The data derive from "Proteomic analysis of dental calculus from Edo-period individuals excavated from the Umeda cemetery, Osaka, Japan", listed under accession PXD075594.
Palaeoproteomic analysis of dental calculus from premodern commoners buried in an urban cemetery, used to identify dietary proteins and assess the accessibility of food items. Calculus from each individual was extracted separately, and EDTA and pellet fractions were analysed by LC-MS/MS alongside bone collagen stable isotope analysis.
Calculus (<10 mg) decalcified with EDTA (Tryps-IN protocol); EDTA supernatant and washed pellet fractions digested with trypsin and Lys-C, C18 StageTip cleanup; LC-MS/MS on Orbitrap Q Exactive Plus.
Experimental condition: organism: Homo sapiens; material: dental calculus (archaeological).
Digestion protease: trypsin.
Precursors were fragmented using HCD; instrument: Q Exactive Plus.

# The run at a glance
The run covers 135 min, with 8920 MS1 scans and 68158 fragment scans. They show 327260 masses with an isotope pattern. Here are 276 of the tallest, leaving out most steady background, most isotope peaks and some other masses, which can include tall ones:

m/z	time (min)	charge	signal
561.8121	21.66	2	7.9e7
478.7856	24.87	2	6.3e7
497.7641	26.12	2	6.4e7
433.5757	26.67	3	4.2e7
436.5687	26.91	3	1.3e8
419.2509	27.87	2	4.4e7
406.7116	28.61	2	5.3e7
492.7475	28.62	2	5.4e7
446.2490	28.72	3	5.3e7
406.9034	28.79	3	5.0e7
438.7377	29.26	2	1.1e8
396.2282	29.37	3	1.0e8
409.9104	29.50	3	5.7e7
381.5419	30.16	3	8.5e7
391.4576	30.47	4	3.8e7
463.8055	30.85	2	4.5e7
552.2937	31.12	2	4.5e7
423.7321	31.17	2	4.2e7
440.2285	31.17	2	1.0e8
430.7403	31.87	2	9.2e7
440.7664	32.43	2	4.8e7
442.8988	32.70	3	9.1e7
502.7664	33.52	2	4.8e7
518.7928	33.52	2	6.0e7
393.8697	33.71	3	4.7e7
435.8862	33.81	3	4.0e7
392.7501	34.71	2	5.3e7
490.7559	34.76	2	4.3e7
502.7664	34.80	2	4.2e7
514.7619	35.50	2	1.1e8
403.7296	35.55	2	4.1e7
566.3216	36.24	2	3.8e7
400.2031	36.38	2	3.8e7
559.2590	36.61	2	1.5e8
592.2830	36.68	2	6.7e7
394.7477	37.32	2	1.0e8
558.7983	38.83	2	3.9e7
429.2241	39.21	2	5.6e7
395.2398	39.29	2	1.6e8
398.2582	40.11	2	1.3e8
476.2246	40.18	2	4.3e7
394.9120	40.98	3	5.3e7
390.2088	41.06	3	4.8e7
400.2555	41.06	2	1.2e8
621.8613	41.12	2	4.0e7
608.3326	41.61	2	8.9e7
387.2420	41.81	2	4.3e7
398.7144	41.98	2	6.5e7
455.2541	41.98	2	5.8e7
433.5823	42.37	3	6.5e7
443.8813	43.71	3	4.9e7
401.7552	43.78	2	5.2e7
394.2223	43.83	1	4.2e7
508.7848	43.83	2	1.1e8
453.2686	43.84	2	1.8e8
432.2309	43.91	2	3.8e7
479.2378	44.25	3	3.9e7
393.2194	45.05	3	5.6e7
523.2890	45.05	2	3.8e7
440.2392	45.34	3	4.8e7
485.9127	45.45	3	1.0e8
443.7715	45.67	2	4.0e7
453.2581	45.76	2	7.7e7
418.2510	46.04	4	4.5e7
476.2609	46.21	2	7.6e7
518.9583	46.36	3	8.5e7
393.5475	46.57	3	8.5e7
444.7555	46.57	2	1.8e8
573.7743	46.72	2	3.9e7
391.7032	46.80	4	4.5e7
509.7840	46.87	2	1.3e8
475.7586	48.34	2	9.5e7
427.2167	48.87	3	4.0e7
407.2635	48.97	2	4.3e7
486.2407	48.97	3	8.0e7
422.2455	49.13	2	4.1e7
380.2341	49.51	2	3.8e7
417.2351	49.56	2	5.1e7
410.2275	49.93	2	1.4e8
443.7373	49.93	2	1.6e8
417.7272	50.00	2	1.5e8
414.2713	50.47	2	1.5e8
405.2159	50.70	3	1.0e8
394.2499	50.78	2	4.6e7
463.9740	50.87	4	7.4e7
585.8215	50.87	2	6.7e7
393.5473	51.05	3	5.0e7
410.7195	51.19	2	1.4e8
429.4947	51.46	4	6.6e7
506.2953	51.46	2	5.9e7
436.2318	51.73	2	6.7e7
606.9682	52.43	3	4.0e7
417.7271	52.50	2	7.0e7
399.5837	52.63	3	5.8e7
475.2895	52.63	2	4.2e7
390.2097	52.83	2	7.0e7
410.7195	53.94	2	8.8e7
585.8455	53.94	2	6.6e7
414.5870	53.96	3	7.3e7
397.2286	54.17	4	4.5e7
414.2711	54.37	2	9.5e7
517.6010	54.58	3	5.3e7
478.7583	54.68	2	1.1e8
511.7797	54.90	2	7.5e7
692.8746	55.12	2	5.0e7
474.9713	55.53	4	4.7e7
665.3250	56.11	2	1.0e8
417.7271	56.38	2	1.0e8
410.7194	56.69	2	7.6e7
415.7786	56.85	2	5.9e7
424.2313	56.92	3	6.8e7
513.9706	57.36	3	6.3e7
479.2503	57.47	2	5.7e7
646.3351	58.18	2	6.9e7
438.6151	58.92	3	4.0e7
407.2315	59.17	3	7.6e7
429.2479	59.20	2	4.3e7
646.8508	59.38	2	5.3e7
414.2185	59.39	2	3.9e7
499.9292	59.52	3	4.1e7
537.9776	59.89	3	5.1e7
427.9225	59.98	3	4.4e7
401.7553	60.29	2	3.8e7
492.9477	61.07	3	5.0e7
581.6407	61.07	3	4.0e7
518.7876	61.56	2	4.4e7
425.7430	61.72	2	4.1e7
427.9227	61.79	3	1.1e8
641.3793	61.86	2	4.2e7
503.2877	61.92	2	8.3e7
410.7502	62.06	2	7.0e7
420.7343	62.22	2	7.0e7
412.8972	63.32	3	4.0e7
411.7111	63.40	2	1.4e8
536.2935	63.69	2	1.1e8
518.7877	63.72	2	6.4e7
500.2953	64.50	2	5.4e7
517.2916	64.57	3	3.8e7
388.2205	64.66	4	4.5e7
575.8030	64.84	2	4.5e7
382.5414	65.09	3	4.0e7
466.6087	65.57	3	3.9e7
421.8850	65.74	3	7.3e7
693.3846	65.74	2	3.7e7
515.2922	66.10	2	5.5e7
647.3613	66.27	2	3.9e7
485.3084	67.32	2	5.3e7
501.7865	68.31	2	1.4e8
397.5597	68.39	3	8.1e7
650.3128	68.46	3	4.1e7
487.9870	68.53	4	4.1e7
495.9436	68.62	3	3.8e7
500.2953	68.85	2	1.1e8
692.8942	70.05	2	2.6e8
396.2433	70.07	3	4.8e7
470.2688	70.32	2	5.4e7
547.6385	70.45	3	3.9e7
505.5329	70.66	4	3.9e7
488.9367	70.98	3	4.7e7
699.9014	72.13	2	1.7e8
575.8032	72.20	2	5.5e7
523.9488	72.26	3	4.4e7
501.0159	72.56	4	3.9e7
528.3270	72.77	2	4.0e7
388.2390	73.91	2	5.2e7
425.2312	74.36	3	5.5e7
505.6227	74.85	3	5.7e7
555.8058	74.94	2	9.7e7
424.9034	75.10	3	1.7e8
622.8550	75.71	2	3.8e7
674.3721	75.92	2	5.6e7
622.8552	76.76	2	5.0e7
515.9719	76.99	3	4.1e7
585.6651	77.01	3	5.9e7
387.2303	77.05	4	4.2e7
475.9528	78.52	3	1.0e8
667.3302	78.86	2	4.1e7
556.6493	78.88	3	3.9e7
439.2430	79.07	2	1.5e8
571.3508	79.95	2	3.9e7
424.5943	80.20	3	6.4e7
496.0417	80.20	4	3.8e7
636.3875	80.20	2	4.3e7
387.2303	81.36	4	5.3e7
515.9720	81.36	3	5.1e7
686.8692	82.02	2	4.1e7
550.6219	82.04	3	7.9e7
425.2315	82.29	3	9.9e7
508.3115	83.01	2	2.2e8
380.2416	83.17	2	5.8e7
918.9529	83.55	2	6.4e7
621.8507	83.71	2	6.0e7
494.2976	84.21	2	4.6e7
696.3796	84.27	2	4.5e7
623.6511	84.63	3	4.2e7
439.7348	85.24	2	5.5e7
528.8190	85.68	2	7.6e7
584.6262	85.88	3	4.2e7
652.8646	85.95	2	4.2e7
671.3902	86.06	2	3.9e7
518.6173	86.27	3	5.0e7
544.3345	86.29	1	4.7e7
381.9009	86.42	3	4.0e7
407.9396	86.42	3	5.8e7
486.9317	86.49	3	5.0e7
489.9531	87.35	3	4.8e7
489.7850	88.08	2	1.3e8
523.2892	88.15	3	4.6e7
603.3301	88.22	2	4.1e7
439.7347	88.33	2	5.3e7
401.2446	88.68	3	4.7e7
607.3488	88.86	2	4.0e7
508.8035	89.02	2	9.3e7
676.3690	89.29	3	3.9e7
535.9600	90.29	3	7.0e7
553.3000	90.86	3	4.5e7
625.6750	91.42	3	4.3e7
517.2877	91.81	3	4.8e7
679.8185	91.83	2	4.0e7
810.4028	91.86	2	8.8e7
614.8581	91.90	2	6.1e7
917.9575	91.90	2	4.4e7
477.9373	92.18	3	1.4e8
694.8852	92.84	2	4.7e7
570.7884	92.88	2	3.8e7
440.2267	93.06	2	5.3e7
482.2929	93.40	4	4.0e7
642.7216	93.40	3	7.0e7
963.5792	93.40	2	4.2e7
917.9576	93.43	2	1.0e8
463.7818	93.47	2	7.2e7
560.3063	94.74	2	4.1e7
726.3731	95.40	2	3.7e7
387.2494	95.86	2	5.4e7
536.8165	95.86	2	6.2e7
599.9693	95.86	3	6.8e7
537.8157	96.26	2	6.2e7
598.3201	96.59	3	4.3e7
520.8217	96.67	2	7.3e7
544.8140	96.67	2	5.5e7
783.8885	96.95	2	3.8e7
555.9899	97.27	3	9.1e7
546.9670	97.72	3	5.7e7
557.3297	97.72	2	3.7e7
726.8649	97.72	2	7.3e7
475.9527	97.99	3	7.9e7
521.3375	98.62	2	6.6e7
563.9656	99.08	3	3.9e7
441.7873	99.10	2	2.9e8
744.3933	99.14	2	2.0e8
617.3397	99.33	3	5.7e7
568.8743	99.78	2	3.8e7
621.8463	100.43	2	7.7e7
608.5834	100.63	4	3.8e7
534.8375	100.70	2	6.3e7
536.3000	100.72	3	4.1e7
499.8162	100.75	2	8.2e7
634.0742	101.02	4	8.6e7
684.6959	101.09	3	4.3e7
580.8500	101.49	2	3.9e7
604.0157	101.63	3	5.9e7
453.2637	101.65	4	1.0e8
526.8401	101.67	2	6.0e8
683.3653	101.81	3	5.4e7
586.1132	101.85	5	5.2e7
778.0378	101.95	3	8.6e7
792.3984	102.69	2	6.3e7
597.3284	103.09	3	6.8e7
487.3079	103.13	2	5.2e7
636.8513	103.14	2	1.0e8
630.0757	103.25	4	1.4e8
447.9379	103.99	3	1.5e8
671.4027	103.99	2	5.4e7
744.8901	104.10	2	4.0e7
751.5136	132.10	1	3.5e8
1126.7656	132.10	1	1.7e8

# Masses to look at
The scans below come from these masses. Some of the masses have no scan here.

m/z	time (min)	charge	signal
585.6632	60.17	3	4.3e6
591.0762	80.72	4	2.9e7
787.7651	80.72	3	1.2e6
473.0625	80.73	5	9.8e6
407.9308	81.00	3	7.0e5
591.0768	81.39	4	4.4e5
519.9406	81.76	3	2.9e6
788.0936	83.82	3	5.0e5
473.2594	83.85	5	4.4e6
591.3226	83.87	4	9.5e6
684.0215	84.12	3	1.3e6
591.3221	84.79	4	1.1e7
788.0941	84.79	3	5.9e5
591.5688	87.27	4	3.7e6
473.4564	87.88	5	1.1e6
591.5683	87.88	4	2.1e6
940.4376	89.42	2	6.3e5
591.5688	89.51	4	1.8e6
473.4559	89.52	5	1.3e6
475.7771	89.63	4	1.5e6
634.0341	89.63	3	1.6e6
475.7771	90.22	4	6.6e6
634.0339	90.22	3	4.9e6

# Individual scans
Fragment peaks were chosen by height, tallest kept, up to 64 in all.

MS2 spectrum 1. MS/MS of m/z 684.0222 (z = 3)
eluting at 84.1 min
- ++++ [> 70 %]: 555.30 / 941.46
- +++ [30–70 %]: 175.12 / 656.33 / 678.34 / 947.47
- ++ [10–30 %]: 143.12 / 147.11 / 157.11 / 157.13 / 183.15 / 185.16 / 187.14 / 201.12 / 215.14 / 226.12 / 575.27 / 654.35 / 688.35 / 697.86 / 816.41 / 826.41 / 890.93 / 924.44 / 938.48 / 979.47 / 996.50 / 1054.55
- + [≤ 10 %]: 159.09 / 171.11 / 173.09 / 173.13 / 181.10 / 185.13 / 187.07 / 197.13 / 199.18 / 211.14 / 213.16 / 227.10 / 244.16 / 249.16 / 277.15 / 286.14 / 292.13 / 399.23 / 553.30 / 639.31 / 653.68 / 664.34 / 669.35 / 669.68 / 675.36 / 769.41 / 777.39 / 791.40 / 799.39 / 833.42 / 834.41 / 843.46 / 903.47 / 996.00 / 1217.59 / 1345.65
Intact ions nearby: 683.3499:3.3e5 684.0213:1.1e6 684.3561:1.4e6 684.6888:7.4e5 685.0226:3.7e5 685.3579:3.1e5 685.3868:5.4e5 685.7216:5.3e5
Peptide candidates:
1. RLEAGELGDLYQIC[+57.0215]TRR (prob. 0.99)
Peak labels:
143.12	internal LG-CO
157.11	y1-H2O+
171.11	internal LG
175.12	y1+
187.07	internal GE
249.16	internal LY-CO
277.15	internal LY
286.14	internal LGD
292.13	internal YQ
399.23	b3+
555.30	y8++
575.27	y4-NH3+
639.31	b6-NH3+
656.33	b6+
664.34	b12-H2O++
678.34	precursor-NH3+++
688.35	y5-NH3+
697.86	y11++
816.41	y6-NH3+
826.41	y14++
890.93	y15++
924.44	b9-NH3+
938.48	b16++
941.46	b9+
947.47	y16++
979.47	y7-NH3+
996.50	y7+
1054.55	b10+

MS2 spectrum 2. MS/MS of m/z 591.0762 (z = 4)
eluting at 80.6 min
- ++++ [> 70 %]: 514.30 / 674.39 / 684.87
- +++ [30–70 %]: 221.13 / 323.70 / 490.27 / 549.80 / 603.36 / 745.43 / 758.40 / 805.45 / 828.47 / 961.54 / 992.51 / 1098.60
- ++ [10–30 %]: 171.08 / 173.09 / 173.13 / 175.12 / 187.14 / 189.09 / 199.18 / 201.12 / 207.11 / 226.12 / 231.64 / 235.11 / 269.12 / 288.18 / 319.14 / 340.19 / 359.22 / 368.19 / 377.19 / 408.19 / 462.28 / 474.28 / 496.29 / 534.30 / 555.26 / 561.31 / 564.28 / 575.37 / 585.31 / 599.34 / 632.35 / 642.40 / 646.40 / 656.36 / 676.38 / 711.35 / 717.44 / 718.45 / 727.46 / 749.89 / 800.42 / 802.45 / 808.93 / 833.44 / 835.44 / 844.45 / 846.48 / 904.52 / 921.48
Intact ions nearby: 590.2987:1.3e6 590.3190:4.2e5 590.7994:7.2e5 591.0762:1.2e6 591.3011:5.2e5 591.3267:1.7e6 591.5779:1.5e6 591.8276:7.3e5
Peptide candidates:
1. GRYLLAATFGNVHGVYKPGNVK (prob. 0.99)
Peak labels:
173.09	internal AT
269.12	internal PGN
319.14	internal FGN
368.19	internal PGNV
377.19	b3+
408.19	internal GNVH
462.28	a4+
490.27	b4+
514.30	y5+
549.80	y10++
575.37	a5+
599.34	y11++
603.36	b5+
646.40	a6+
656.36	y12++
674.39	b6+
684.87	y13++
717.44	a7+
745.43	b7+
749.89	y14-NH3++
758.40	y14++
805.45	y7+
808.93	y15++
828.47	b8-H2O+
835.44	y16-H2O++
844.45	y16++
846.48	b8+
904.52	y8+
961.54	y9+
1098.60	y10+

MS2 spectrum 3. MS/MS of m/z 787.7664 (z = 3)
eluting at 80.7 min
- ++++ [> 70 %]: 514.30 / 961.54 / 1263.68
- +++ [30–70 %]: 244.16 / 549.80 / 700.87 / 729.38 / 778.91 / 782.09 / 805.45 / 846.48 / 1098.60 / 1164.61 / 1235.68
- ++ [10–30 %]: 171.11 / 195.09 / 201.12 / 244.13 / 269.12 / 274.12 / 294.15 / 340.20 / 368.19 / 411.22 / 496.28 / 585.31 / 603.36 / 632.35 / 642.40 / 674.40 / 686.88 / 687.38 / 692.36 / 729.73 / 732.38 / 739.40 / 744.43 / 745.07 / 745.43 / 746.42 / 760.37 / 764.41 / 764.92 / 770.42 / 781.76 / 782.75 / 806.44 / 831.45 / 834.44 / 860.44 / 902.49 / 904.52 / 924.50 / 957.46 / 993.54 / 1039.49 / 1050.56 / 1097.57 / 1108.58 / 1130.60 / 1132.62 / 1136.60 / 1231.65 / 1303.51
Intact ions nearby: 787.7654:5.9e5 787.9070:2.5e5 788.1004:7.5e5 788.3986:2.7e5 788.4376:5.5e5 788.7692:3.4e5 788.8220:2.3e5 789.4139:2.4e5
The same neutral mass as scan 2, at another charge and at about the same time. The peaks in common include that scan's b7+, b8+, y5+, y7+, y8+, y9+, y10+ and y10++.
Peptide candidates:
1. GRYLLAATFGNVHGVYKPGNVK (prob. 0.99)
Peak labels:
195.09	internal HG
244.13	internal AAT
269.12	internal PGN
294.15	internal VHG
368.19	internal PGNV
514.30	y5+
549.80	y10++
603.36	b5+
632.35	b12++
674.40	b6+
692.36	b13-NH3++
700.87	b13++
729.38	b14++
745.43	b7+
778.91	b15++
781.76	precursor-H2O+++
782.09	precursor-NH3+++
805.45	y7+
846.48	b8+
860.44	b16++
904.52	y8+
924.50	b17++
961.54	y9+
993.54	b9+
1050.56	b10+
1098.60	y10+
1164.61	b11+
1235.68	a12+
1263.68	b12+

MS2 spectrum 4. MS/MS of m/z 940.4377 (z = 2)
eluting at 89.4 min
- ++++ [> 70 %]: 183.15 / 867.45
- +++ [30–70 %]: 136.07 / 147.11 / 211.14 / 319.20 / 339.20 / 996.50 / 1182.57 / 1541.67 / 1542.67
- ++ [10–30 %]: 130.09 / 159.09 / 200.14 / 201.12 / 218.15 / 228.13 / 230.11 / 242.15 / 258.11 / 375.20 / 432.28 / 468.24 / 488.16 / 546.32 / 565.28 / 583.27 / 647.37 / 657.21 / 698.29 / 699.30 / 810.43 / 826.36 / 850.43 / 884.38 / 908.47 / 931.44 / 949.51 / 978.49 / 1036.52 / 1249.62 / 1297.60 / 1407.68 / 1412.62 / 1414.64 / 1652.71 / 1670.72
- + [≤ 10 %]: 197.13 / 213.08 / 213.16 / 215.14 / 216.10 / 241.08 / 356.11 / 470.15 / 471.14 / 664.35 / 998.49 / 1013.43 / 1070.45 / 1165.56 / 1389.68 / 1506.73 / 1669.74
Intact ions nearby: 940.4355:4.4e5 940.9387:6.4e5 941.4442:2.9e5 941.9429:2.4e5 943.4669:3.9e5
Peptide candidates:
1. PLQEDDWEGYTNLTAK (prob. 0.99)
Peak labels:
130.09	y1-NH3+
136.07	imm Y
147.11	y1+
159.09	imm W
183.15	a2+
197.13	internal LT-H2O
200.14	y2-H2O+
201.12	y2-NH3+
211.14	b2+
215.14	internal LT
216.10	internal TN
218.15	y2+
228.13	internal NL
230.11	internal QE-CO
242.15	internal LQ
258.11	internal QE
319.20	y3+
339.20	b3+
432.28	y4+
468.24	b4+
488.16	internal QEDD
546.32	y5+
583.27	b5+
647.37	y6+
698.29	b6+
810.43	y7+
826.36	y14-H2O++
850.43	y8-NH3+
867.45	y8+
884.38	b7+
978.49	y9-H2O+
996.50	y9+
1013.43	b8+
1070.45	b9+
1165.56	y10-NH3+
1182.57	y10+
1297.60	y11+
1412.62	y12+
1541.67	y13+
1542.67	y13+ isotope
1652.71	y14-NH3+
1669.74	y14+

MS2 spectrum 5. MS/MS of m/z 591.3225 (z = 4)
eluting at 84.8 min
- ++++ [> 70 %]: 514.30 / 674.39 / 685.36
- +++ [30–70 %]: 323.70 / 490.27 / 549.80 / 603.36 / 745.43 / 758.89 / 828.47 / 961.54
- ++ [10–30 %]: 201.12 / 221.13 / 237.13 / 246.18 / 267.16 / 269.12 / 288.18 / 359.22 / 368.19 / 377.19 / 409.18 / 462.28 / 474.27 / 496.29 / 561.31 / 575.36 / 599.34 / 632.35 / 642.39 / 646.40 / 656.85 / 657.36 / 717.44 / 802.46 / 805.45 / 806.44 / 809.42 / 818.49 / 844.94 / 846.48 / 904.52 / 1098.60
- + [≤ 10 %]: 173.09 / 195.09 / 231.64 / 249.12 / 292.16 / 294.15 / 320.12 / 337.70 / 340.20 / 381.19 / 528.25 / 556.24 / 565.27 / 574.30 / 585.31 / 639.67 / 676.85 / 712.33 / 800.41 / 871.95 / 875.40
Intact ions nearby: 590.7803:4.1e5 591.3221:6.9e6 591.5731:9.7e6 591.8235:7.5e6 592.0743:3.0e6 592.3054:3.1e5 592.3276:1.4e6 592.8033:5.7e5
Against scan 3, the neutral mass is about 0.98 Da heavier. The peaks in common include that scan's b7+, b8+, y5+, y7+, y8+, y9+, y10+ and y10++.
Peptide candidates:
1. GRYLLAATFGN[+0.9840]VHGVYKPGNVK (prob. 0.98)
Peak labels:
173.09	internal AT
195.09	internal HG
221.13	internal TF-CO
237.13	internal VH
246.18	y2+
249.12	internal TF
269.12	internal PGN
292.16	internal YK
294.15	internal VHG
320.12	internal FGN[+0.9840]
337.70	b6++
368.19	internal PGNV
377.19	b3+
409.18	internal GN[+0.9840]VH
462.28	a4+
490.27	b4+
514.30	y5+
549.80	y10++
575.36	a5+
599.34	y11++
603.36	b5+
642.39	y6+
646.40	a6+
656.85	y12++
674.39	b6+
676.85	y13-NH3++
685.36	y13++
717.44	a7+
745.43	b7+
758.89	y14++
800.41	y15-H2O++
805.45	y7+
809.42	y15++
818.49	a8+
828.47	b8-H2O+
844.94	y16++
846.48	b8+
904.52	y8+
961.54	y9+
1098.60	y10+

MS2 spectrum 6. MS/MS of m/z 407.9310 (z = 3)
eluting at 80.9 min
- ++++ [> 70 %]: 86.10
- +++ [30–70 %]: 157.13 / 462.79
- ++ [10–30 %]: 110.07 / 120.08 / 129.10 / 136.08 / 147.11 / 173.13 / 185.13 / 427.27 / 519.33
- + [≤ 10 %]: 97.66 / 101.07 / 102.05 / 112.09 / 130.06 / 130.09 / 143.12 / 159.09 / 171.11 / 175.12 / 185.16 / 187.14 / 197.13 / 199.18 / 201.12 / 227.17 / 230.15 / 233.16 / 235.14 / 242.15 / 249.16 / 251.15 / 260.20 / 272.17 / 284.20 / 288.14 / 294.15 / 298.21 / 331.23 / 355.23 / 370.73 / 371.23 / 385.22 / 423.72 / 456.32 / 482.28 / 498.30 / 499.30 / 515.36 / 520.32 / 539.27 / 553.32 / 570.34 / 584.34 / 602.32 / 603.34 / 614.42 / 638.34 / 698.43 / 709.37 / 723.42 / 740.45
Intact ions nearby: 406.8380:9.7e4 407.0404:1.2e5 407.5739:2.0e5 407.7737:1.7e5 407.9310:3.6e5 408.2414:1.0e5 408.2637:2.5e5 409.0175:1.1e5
Peptide candidates:
1. ALIAIGLAARPR (prob. 0.99)
Peak labels:
86.10	imm L/I
112.09	imm R-NH3
143.12	internal IG-CO
157.13	a2+
171.11	internal IG
175.12	y1+
185.13	b2+
199.18	internal LI-CO
227.17	internal LI
242.15	internal AIG
272.17	y2+
284.20	internal IGL
298.21	b3+
355.23	internal IAIG
370.73	y7++
427.27	y8++
462.79	y9++
482.28	y4-NH3+
499.30	y4+
519.33	y10++
553.32	y5-NH3+
570.34	y5+
723.42	y7-NH3+
740.45	y7+

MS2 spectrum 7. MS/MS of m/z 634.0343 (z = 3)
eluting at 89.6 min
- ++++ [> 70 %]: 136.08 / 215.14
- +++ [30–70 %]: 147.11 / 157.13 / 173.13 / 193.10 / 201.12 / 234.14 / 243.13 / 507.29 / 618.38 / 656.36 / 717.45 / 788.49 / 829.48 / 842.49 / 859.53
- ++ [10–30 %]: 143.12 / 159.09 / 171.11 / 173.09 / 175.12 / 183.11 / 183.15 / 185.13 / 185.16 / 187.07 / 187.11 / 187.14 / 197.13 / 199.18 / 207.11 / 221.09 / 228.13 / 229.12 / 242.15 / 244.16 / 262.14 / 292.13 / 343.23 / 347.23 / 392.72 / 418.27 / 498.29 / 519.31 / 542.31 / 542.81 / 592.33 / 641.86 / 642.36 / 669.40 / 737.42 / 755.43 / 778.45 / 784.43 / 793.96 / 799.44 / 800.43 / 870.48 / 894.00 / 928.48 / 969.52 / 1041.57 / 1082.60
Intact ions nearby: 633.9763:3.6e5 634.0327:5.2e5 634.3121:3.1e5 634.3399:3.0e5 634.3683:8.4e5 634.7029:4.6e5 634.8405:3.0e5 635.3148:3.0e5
Peptide candidates:
1. LEAARKDGSIAAVVTALSK (prob. 0.99)
Peak labels:
143.12	internal AV-CO
147.11	y1+
157.13	internal IA-CO
171.11	internal AV
173.09	internal TA
185.13	internal IA
201.12	y4-NH3++
215.14	a2+
234.14	y2+
242.15	internal AAV
243.13	b2+
347.23	y3+
392.72	b7++
418.27	y4+
519.31	y5+
592.33	b12++
618.38	y6+
641.86	b13++
642.36	b13++ isotope
669.40	b6+
717.45	y7+
784.43	b7+
788.49	y8+
793.96	y16++
829.48	y17++
842.49	y9-NH3+
859.53	y9+
894.00	y18++
928.48	b9+
1041.57	b10+

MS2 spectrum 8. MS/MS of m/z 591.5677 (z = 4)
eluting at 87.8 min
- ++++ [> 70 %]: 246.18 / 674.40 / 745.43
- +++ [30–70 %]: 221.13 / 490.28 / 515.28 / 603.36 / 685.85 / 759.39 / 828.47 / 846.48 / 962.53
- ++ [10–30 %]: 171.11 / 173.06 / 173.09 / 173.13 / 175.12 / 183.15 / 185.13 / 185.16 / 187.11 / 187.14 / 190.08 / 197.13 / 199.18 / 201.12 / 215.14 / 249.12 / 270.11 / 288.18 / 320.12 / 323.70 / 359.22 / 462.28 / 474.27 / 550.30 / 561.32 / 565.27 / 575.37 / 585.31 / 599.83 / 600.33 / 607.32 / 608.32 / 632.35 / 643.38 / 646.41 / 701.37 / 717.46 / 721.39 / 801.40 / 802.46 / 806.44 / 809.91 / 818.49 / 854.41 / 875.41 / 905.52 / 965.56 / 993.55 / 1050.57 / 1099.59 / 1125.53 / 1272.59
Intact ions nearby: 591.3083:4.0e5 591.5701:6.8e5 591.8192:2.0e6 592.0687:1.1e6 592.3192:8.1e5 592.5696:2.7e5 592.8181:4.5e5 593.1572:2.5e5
Relative to scan 5, the neutral mass is about 0.98 Da heavier. Recurring here: scan 5's b4+, b5+, b6+, b7+, b8+ and y2+. Shifted by that mass: that scan's y5+ to 515.28, y6+ to 643.38, y7+ to 806.44, y9+ to 962.53, y10+ to 1099.59.
Peptide candidates:
1. GRYLLAATFGN[+0.9840]VHGVYKPGN[+0.9840]VK (prob. 0.98)
Peak labels:
173.06	internal GN[+0.9840]
173.09	internal AT
185.13	internal LA
221.13	internal TF-CO
246.18	y2+
249.12	internal TF
270.11	internal PGN[+0.9840]
320.12	internal FGN[+0.9840]
462.28	a4+
490.28	b4+
515.28	y5+
550.30	y10++
599.83	y11++
600.33	y11++ isotope
603.36	b5+
643.38	y6+
674.40	b6+
685.85	y13++
701.37	b13++
745.43	b7+
759.39	y14++
801.40	y15-NH3++
806.44	y7+
809.91	y15++
828.47	b8-H2O+
846.48	b8+
962.53	y9+
965.56	a9+
993.55	b9+
1050.57	b10+
1099.59	y10+

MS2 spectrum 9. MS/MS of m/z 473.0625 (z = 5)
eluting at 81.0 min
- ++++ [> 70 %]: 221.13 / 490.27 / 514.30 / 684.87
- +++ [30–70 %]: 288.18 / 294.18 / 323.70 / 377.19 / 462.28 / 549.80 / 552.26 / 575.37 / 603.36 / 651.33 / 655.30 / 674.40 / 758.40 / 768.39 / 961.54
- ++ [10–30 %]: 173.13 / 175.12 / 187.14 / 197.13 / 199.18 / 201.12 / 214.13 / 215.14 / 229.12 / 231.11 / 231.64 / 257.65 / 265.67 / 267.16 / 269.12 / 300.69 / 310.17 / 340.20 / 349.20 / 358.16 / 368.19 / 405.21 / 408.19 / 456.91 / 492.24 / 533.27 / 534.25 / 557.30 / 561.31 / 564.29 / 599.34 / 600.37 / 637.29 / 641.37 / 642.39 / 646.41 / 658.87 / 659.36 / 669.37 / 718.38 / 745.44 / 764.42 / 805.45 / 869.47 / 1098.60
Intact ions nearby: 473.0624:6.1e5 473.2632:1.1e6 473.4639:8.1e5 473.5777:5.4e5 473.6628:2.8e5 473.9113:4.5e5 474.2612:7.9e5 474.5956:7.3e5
The same neutral mass as scan 2, at another charge and at about the same time. Recurring here: scan 2's y5+, y7+, y9+, y10+, y10++, y11++, y13++ and y14++.
Peptide candidates:
1. GRYLLAATFGNVHGVYKPGNVK (prob. 0.99)
Peak labels:
214.13	b2+
257.65	y5++
269.12	internal PGN
349.20	a3+
368.19	internal PGNV
377.19	b3+
408.19	internal GNVH
456.91	y13+++
462.28	a4+
490.27	b4+
514.30	y5+
549.80	y10++
575.37	a5+
599.34	y11++
603.36	b5+
642.39	y6+
674.40	b6+
684.87	y13++
745.44	b7+
758.40	y14++
805.45	y7+
961.54	y9+
1098.60	y10+

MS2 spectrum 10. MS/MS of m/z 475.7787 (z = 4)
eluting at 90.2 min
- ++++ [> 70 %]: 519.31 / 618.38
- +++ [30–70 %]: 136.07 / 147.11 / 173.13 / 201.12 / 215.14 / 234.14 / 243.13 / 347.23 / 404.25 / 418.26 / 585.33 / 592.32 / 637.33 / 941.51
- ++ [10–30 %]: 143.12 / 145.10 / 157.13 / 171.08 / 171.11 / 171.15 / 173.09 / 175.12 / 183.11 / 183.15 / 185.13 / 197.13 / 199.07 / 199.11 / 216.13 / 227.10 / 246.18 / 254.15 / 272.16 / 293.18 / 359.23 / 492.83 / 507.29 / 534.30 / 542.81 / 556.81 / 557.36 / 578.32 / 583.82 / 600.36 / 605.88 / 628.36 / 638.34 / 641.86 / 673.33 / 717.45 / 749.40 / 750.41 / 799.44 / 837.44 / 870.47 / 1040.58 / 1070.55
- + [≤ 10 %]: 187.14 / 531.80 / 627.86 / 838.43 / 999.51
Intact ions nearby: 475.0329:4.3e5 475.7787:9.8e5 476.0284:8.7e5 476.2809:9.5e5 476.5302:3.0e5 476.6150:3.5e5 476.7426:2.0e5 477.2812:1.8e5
Same neutral mass as scan 7, at another charge. Recurring here: that scan's b13++, y1+, y2+, y3+, y4+, y5+, y6+ and y7+.
Peptide candidates:
1. LEAARKDGSIAAVVTALSK (prob. 0.99)
Peak labels:
143.12	internal AV-CO
145.10	internal TA-CO
147.11	y1+
157.13	internal IA-CO
171.11	internal AV
173.09	internal TA
185.13	internal IA
201.12	y4-NH3++
215.14	a2+
216.13	y2-H2O+
234.14	y2+
243.13	b2+
254.15	internal SIA-H2O
272.16	internal SIA
347.23	y3+
359.23	y7++
418.26	y4+
519.31	y5+
556.81	b11++
585.33	b18+++
592.32	b12++
600.36	y6-H2O+
618.38	y6+
641.86	b13++
717.45	y7+

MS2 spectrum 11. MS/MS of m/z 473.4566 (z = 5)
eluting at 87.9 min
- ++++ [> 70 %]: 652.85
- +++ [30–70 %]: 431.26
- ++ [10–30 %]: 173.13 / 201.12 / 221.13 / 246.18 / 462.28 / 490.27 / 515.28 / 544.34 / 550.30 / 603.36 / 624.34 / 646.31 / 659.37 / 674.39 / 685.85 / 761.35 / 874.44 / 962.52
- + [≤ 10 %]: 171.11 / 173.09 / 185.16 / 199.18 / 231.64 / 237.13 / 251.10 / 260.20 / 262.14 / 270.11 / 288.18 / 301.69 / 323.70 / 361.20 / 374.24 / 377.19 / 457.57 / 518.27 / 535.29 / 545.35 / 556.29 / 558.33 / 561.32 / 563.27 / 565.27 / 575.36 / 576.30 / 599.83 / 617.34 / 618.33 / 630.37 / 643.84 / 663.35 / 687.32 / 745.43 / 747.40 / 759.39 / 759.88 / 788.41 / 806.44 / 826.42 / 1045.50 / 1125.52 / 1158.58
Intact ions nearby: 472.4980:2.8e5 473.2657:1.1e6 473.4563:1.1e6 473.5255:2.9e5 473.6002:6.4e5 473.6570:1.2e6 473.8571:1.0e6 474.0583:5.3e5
Same neutral mass as scan 8, in a different charge state and at about the same time. Shared peaks include that scan's y2+, y5+, y7+, y9+, y10++, y11++, y13++ and y14++.
Peptide candidates:
1. GRYLLAATFGN[+0.9840]VHGVYKPGN[+0.9840]VK (prob. 0.98)
Peak labels:
246.18	y2+
270.11	internal PGN[+0.9840]
361.20	y3+
377.19	b3+
457.57	y13+++
462.28	a4+
490.27	b4+
515.28	y5+
550.30	y10++
575.36	a5+
599.83	y11++
603.36	b5+
674.39	b6+
685.85	y13++
745.43	b7+
759.39	y14++
806.44	y7+
962.52	y9+

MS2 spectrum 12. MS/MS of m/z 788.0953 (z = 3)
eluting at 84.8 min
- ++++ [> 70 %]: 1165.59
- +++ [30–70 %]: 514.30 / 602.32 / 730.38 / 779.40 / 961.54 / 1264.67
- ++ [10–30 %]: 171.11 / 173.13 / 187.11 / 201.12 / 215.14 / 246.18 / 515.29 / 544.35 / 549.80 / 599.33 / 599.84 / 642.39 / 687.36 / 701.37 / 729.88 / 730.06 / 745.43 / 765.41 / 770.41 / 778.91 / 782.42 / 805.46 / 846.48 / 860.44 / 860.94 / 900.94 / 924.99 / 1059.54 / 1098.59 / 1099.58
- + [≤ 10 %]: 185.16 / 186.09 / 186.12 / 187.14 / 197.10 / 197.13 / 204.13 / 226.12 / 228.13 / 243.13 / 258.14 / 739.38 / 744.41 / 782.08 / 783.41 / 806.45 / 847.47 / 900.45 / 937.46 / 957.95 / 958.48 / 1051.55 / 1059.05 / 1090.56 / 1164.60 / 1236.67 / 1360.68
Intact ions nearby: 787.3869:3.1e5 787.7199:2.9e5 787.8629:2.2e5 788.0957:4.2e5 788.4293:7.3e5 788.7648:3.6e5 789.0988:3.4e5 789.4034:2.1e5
The same neutral mass as scan 5, in a different charge state and at about the same time. The peaks in common include that scan's y2+, y5+, y6+, y7+, y9+, y10+, y10++ and y11++.
Peptide candidates:
1. GRYLLAATFGN[+0.9840]VHGVYKPGNVK (prob. 0.80)
Peak labels:
197.10	b2-NH3+
246.18	y2+
514.30	y5+
549.80	y10++
599.33	y11++
642.39	y6+
701.37	b13++
729.88	b14++
730.38	b14++ isotope
745.43	b7+
770.41	b15-H2O++
779.40	b15++
782.08	precursor-H2O+++
782.42	precursor-NH3+++
805.46	y7+
846.48	b8+
860.94	b16++
924.99	b17++
961.54	y9+
1059.05	b20++
1098.59	y10+
1099.58	b21-H2O++
1165.59	b11+
1236.67	a12+
1264.67	b12+

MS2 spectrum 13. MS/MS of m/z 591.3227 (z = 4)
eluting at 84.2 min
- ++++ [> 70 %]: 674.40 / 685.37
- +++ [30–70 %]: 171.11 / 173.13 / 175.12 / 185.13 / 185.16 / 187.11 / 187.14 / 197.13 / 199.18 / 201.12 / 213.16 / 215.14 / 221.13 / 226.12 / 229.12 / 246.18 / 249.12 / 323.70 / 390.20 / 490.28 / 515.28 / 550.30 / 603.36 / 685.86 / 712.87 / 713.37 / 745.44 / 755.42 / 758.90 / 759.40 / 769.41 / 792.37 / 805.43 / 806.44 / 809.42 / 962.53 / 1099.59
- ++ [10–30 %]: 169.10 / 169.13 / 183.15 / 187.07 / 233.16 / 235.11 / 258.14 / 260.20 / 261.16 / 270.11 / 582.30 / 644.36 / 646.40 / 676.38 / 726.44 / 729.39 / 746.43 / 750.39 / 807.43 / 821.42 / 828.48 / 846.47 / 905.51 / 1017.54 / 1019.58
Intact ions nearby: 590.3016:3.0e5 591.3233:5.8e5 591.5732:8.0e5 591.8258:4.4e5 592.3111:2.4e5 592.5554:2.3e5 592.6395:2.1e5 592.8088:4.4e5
Same precursor as scan 5. A modification may sit on another residue here, which would move the fragments between the two sites. Shared peaks include that scan's b5+, b6+, b7+, b8+, y2+, y13++, y14++ and y15++.
Peptide candidates:
1. GRYLLAATFGNVHGVYKPGN[+0.9840]VK (prob. 0.95)
Peak labels:
246.18	y2+
258.14	y5++
270.11	internal PGN[+0.9840]
490.28	b4+
515.28	y5+
550.30	y10++
603.36	b5+
646.40	a6+
674.40	b6+
685.37	y13++
729.39	b14++
745.44	b7+
750.39	y14-NH3++
758.90	y14++
806.44	y7+
809.42	y15++
828.48	b8-H2O+
846.47	b8+
905.51	y8+
962.53	y9+
1099.59	y10+

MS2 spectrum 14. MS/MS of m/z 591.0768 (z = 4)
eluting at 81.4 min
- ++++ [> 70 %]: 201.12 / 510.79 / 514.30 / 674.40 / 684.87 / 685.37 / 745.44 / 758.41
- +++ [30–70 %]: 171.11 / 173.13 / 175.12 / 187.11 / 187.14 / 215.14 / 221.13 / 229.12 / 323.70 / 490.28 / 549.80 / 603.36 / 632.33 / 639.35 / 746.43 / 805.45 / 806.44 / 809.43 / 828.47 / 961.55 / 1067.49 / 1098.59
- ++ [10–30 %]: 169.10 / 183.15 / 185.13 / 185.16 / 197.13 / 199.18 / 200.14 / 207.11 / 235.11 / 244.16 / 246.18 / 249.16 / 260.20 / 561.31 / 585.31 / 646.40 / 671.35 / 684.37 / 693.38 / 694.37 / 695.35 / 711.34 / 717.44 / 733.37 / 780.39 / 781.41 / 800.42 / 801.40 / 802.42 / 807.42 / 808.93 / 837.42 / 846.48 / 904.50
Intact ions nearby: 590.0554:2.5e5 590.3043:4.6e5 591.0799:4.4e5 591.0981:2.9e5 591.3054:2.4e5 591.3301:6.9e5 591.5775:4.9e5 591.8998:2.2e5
The same neutral mass as scan 3, at another charge. Shared peaks include scan 3's b6+, b7+, b8+, y5+, y7+, y9+, y10+ and y10++.
Peptide candidates:
1. GRYLLAATFGNVHGVYKPGNVK (prob. 0.99)
Peak labels:
246.18	y2+
490.28	b4+
514.30	y5+
549.80	y10++
603.36	b5+
646.40	a6+
674.40	b6+
684.87	y13++
685.37	y13++ isotope
745.44	b7+
758.41	y14++
800.42	y15-NH3++
805.45	y7+
808.93	y15++
809.43	y15++ isotope
828.47	b8-H2O+
846.48	b8+
961.55	y9+
1098.59	y10+

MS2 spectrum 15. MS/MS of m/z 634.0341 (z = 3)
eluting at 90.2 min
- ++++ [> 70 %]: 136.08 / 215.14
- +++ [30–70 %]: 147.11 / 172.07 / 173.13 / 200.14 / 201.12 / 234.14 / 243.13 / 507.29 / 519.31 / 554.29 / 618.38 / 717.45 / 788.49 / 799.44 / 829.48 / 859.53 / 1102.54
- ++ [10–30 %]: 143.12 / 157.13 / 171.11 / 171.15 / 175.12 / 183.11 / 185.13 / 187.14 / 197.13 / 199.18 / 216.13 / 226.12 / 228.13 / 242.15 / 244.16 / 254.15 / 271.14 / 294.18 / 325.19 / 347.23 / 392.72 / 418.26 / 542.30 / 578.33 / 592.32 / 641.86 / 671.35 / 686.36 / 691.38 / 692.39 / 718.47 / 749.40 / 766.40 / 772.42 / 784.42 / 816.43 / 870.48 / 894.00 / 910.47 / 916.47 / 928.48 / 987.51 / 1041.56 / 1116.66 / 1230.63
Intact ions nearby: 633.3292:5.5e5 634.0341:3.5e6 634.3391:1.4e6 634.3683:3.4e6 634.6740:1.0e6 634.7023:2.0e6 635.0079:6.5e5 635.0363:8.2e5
The same precursor as scan 7. Shared peaks include scan 7's y4+, y5+, y6+, y7+, y8+, y9+, y17++ and y18++.
Peptide candidates:
1. LEAARKDGSIAAVVTALSK (prob. 0.99)
Peak labels:
143.12	internal AV-CO
147.11	y1+
157.13	internal IA-CO
171.11	internal AV
185.13	internal IA
201.12	y4-NH3++
215.14	a2+
216.13	y2-H2O+
234.14	y2+
242.15	internal AAV
243.13	b2+
347.23	y3+
392.72	b7++
418.26	y4+
519.31	y5+
592.32	b12++
618.38	y6+
641.86	b13++
717.45	y7+
784.42	b7+
788.49	y8+
829.48	y17++
859.53	y9+
894.00	y18++
910.47	b9-H2O+
928.48	b9+
1041.56	b10+
1116.66	y12+

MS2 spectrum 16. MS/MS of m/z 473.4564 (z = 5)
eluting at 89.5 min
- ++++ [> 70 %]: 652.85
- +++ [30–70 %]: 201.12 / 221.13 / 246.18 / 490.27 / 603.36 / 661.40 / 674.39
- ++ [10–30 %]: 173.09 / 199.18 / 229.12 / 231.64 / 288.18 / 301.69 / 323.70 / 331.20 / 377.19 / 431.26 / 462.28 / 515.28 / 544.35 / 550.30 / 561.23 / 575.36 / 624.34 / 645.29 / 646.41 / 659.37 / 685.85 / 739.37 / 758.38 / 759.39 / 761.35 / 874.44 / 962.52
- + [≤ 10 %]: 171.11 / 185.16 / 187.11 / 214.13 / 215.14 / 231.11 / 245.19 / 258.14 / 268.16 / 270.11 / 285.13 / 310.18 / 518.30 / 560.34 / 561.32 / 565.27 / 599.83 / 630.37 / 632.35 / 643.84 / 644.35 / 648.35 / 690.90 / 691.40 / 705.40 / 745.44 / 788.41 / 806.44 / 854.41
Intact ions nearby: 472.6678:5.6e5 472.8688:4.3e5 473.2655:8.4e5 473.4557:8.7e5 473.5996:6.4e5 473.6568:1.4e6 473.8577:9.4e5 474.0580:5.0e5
Same precursor as scan 11, but 2 min later. Recurring here: that scan's y2+, y5+, y7+, y9+, y10++, y11++, y13++ and y14++.
Peptide candidates:
1. GRYLLAATFGN[+0.9840]VHGVYKPGN[+0.9840]VK (prob. 0.95)
Peak labels:
214.13	b2+
246.18	y2+
258.14	y5++
270.11	internal PGN[+0.9840]
377.19	b3+
462.28	a4+
490.27	b4+
515.28	y5+
550.30	y10++
575.36	a5+
599.83	y11++
603.36	b5+
674.39	b6+
685.85	y13++
745.44	b7+
759.39	y14++
806.44	y7+
962.52	y9+

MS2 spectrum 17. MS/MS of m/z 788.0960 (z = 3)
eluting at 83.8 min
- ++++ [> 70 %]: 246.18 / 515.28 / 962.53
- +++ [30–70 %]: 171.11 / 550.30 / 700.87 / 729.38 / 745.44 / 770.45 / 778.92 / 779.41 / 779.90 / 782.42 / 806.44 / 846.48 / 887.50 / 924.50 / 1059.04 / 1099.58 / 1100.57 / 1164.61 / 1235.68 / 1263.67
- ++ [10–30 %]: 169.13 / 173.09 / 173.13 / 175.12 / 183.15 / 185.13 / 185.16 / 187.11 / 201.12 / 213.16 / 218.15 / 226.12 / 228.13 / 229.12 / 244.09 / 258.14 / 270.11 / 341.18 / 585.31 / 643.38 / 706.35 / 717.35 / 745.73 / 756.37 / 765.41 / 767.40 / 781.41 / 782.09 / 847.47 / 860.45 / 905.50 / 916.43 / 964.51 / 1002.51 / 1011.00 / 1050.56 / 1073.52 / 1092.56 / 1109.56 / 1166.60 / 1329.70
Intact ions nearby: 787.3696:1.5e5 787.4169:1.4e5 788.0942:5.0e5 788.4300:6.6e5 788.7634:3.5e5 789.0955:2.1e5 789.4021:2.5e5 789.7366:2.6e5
Same neutral mass as scan 13, in a different charge state and at about the same time. The peaks in common include that scan's y2+, y5+, y5++, y7+, y8+, y9+, y10+ and y10++.
Peptide candidates:
1. GRYLLAATFGNVHGVYKPGN[+0.9840]VK (prob. 0.98)
Peak labels:
173.09	internal AT
185.13	internal LA
246.18	y2+
258.14	y5++
270.11	internal PGN[+0.9840]
515.28	y5+
550.30	y10++
643.38	y6+
700.87	b13++
729.38	b14++
745.44	b7+
778.92	b15++
779.41	b15++ isotope
782.09	precursor-H2O+++
782.42	precursor-NH3+++
806.44	y7+
846.48	b8+
860.45	b16++
905.50	y8+
924.50	b17++
962.53	y9+
964.51	b18-NH3++
1050.56	b10+
1059.04	b20++
1099.58	y10+
1164.61	b11+
1235.68	a12+
1263.67	b12+

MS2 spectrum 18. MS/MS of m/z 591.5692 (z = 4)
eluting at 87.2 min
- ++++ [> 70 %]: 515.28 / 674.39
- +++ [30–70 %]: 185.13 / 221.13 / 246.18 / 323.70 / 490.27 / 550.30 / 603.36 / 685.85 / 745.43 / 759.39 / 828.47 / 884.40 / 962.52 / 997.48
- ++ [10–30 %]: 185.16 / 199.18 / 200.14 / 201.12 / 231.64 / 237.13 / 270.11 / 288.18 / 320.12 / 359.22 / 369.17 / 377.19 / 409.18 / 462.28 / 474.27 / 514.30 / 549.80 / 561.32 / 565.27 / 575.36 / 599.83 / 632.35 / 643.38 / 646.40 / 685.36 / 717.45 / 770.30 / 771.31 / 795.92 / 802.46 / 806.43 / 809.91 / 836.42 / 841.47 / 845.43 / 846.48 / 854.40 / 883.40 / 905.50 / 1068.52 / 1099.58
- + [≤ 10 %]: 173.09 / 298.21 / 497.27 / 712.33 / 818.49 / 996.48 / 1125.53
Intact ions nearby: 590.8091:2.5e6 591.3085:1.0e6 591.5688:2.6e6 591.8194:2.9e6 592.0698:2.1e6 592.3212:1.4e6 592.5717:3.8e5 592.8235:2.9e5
The same neutral mass as scan 11, at another charge. The peaks in common include scan 11's y2+, y5+, y7+, y9+, y10++, y11++, y13++ and y14++.
Peptide candidates:
1. GRYLLAATFGN[+0.9840]VHGVYKPGN[+0.9840]VK (prob. 0.90)
Peak labels:
173.09	internal AT
185.13	internal LA
237.13	internal VH
246.18	y2+
270.11	internal PGN[+0.9840]
298.21	internal LLA
320.12	internal FGN[+0.9840]
369.17	internal PGN[+0.9840]V
377.19	b3+
409.18	internal GN[+0.9840]VH
490.27	b4+
515.28	y5+
550.30	y10++
575.36	a5+
599.83	y11++
603.36	b5+
643.38	y6+
646.40	a6+
674.39	b6+
685.85	y13++
745.43	b7+
759.39	y14++
806.43	y7+
809.91	y15++
828.47	b8-H2O+
836.42	y16-H2O++
845.43	y16++
846.48	b8+
905.50	y8+
962.52	y9+
1099.58	y10+

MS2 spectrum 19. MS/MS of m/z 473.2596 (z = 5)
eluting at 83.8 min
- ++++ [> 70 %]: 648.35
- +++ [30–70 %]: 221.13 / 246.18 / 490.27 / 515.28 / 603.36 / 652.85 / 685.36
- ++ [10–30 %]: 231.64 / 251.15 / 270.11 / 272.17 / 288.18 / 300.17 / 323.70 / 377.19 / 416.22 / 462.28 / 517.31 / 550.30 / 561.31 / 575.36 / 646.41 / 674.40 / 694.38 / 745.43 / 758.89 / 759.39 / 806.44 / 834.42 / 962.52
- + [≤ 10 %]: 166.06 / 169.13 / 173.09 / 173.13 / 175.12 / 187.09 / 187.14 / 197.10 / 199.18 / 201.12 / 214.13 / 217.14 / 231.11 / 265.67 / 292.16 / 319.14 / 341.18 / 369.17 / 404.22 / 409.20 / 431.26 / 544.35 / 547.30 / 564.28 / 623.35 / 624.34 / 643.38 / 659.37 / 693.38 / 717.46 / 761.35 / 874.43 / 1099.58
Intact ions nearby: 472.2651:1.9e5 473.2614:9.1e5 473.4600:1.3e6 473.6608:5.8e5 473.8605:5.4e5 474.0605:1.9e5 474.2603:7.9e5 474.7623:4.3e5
The same neutral mass as scan 13, in a different charge state and at about the same time. Recurring here: scan 13's y2+, y5+, y7+, y9+, y10+, y10++, y13++ and y14++.
Peptide candidates:
1. GRYLLAATFGNVHGVYKPGN[+0.9840]VK (prob. 0.98)
Peak labels:
173.09	internal AT
197.10	b2-NH3+
214.13	b2+
246.18	y2+
270.11	internal PGN[+0.9840]
292.16	internal YK
319.14	internal FGN
369.17	internal PGN[+0.9840]V
377.19	b3+
462.28	a4+
490.27	b4+
515.28	y5+
550.30	y10++
575.36	a5+
603.36	b5+
674.40	b6+
685.36	y13++
745.43	b7+
758.89	y14++
759.39	y14++ isotope
806.44	y7+
962.52	y9+
1099.58	y10+

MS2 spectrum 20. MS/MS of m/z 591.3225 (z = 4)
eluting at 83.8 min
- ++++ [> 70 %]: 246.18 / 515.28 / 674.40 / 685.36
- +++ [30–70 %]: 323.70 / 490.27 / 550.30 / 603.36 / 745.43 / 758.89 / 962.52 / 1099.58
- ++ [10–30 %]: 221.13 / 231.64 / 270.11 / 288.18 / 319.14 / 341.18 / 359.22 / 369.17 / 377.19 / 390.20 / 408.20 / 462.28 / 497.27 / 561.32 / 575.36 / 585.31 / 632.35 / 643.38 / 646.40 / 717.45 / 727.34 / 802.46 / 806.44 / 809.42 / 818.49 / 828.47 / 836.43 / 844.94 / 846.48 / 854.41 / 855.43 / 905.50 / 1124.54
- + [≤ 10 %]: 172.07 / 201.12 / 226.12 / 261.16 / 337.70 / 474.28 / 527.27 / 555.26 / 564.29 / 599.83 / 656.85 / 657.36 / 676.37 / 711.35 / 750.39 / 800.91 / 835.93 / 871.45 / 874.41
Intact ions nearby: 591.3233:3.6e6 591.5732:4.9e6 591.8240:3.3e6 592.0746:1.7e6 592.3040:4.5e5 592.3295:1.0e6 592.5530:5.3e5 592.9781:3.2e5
The same precursor as scan 5. A modification may sit on another residue here, which would move the fragments between the two sites. The peaks in common include scan 5's b7+, b8+, y2+, y12++, y13++, y14++, y15++ and y16++.
Peptide candidates:
1. GRYLLAATFGNVHGVYKPGN[+0.9840]VK (prob. 0.98)
Peak labels:
172.07	internal GN
246.18	y2+
270.11	internal PGN[+0.9840]
319.14	internal FGN
337.70	b6++
369.17	internal PGN[+0.9840]V
377.19	b3+
408.20	internal GNVH
462.28	a4+
490.27	b4+
497.27	y19++++
515.28	y5+
550.30	y10++
575.36	a5+
599.83	y11++
603.36	b5+
632.35	b12++
646.40	a6+
656.85	y12++
657.36	y12++ isotope
674.40	b6+
685.36	y13++
745.43	b7+
750.39	y14-NH3++
758.89	y14++
800.91	y15-NH3++
806.44	y7+
809.42	y15++
818.49	a8+
828.47	b8-H2O+
835.93	y16-H2O++
836.43	y16-NH3++
844.94	y16++
846.48	b8+
871.45	y17-H2O++
905.50	y8+
962.52	y9+
1099.58	y10+

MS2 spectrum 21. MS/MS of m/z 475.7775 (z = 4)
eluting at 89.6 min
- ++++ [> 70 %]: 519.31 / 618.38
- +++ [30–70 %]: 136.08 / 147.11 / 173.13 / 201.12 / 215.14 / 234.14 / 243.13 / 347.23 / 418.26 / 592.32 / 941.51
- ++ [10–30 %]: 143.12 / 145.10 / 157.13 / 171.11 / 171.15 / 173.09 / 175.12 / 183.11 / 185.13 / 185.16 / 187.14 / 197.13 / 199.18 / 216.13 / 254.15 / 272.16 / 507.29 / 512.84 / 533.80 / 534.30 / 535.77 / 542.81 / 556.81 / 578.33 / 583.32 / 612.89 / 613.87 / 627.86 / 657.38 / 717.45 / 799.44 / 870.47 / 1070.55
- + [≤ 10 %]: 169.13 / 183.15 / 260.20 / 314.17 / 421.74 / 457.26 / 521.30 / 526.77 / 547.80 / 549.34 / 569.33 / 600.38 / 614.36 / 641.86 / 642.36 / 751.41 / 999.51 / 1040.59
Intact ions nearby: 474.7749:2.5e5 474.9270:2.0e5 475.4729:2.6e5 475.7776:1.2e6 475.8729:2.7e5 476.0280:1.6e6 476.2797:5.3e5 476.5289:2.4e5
The same neutral mass as scan 7, at another charge and at about the same time. The peaks in common include that scan's b13++, y1+, y2+, y3+, y4+, y5+, y6+ and y7+.
Peptide candidates:
1. LEAARKDGSIAAVVTALSK (prob. 0.99)
Peak labels:
143.12	internal AV-CO
145.10	internal TA-CO
147.11	y1+
157.13	internal IA-CO
171.11	internal AV
173.09	internal TA
185.13	internal IA
201.12	y4-NH3++
215.14	a2+
216.13	y2-H2O+
234.14	y2+
243.13	b2+
254.15	internal SIA-H2O
272.16	internal SIA
314.17	b3+
347.23	y3+
418.26	y4+
519.31	y5+
547.80	b11-H2O++
556.81	b11++
583.32	b12-H2O++
592.32	b12++
618.38	y6+
641.86	b13++
642.36	b13++ isotope
717.45	y7+

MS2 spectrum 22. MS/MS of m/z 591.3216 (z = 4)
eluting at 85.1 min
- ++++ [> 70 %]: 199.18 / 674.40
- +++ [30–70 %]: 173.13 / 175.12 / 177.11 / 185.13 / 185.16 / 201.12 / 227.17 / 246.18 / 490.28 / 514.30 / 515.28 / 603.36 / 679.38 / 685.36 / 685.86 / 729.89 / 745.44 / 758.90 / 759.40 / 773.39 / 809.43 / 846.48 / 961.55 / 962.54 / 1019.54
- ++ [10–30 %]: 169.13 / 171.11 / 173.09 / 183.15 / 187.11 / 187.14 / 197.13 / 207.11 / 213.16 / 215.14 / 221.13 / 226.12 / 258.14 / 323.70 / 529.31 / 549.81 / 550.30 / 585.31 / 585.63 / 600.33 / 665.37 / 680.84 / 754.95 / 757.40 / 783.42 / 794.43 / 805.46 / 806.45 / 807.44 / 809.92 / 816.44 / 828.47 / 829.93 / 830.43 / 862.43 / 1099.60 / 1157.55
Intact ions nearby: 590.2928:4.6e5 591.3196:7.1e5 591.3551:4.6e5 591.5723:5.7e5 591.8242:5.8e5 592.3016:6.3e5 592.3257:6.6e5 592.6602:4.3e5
Same precursor as scan 5 and at about the same time. A modification may sit on another residue here, which would move the fragments between the two sites. The peaks in common include that scan's b5+, b6+, b7+, b8+, y2+, y13++, y14++ and y15++.
Peptide candidates:
1. GRYLLAATFGNVHGVYKPGN[+0.9840]VK (prob. 0.65)
2. GRYLLAATFGN[+0.9840]VHGVYKPGNVK (prob. 0.25)
Peak labels, taking the likeliest candidate:
246.18	y2+
258.14	y5++
490.28	b4+
515.28	y5+
550.30	y10++
603.36	b5+
674.40	b6+
685.36	y13++
685.86	y13++ isotope
745.44	b7+
758.90	y14++
759.40	y14++ isotope
806.45	y7+
809.43	y15++
828.47	b8-H2O+
846.48	b8+
962.54	y9+
1099.60	y10+

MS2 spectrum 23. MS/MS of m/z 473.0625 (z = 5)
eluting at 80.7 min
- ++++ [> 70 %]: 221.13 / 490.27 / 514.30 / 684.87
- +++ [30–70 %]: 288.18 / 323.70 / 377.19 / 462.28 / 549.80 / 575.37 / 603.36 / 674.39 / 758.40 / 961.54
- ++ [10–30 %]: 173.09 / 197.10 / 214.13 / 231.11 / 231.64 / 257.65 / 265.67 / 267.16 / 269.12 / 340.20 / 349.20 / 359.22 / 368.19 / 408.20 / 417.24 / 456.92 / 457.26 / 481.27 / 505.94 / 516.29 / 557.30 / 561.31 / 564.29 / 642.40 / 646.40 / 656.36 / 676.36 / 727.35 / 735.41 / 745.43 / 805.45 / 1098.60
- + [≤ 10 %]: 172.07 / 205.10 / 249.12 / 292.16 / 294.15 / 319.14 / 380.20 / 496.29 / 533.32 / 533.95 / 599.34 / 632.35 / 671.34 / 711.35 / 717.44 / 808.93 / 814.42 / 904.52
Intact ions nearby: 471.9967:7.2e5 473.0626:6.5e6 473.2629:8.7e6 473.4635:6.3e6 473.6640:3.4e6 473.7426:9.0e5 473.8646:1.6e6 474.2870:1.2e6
Same precursor as scan 9 and at about the same time. Shared peaks include scan 9's y7+, y9+, y10+, y10++, y11++, y13++, y13+++ and y14++.
Peptide candidates:
1. GRYLLAATFGNVHGVYKPGNVK (prob. 0.99)
Peak labels:
172.07	internal GN
173.09	internal AT
197.10	b2-NH3+
205.10	internal FG
214.13	b2+
221.13	internal TF-CO
231.11	internal TF-H2O
249.12	internal TF
257.65	y5++
269.12	internal PGN
292.16	internal YK
294.15	internal VHG
319.14	internal FGN
349.20	a3+
368.19	internal PGNV
377.19	b3+
408.20	internal GNVH
417.24	y4+
456.92	y13+++
462.28	a4+
481.27	y9++
490.27	b4+
505.94	y14+++
514.30	y5+
549.80	y10++
575.37	a5+
599.34	y11++
603.36	b5+
632.35	b12++
642.40	y6+
646.40	a6+
656.36	y12++
674.39	b6+
676.36	y13-NH3++
684.87	y13++
745.43	b7+
758.40	y14++
805.45	y7+
808.93	y15++
904.52	y8+
961.54	y9+
1098.60	y10+

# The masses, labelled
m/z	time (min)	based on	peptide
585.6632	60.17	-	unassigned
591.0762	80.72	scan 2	GRYLLAATFGNVHGVYKPGNVK
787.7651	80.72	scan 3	GRYLLAATFGNVHGVYKPGNVK
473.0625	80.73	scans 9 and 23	GRYLLAATFGNVHGVYKPGNVK
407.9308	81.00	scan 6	ALIAIGLAARPR
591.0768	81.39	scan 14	GRYLLAATFGNVHGVYKPGNVK
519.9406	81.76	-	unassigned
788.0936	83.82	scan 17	GRYLLAATFGNVHGVYKPGN[+0.9840]VK
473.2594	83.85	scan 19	GRYLLAATFGNVHGVYKPGN[+0.9840]VK
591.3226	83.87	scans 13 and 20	GRYLLAATFGNVHGVYKPGN[+0.9840]VK
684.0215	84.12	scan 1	RLEAGELGDLYQIC[+57.0215]TRR
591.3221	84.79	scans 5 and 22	GRYLLAATFGN[+0.9840]VHGVYKPGNVK
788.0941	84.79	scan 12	GRYLLAATFGN[+0.9840]VHGVYKPGNVK (uncertain)
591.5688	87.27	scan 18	GRYLLAATFGN[+0.9840]VHGVYKPGN[+0.9840]VK
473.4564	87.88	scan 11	GRYLLAATFGN[+0.9840]VHGVYKPGN[+0.9840]VK
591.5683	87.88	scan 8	GRYLLAATFGN[+0.9840]VHGVYKPGN[+0.9840]VK
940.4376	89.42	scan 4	PLQEDDWEGYTNLTAK
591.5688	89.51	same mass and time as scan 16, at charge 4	GRYLLAATFGN[+0.9840]VHGVYKPGN[+0.9840]VK
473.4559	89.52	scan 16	GRYLLAATFGN[+0.9840]VHGVYKPGN[+0.9840]VK
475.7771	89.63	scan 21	LEAARKDGSIAAVVTALSK
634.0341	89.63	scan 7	LEAARKDGSIAAVVTALSK
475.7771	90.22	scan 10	LEAARKDGSIAAVVTALSK
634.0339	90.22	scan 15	LEAARKDGSIAAVVTALSK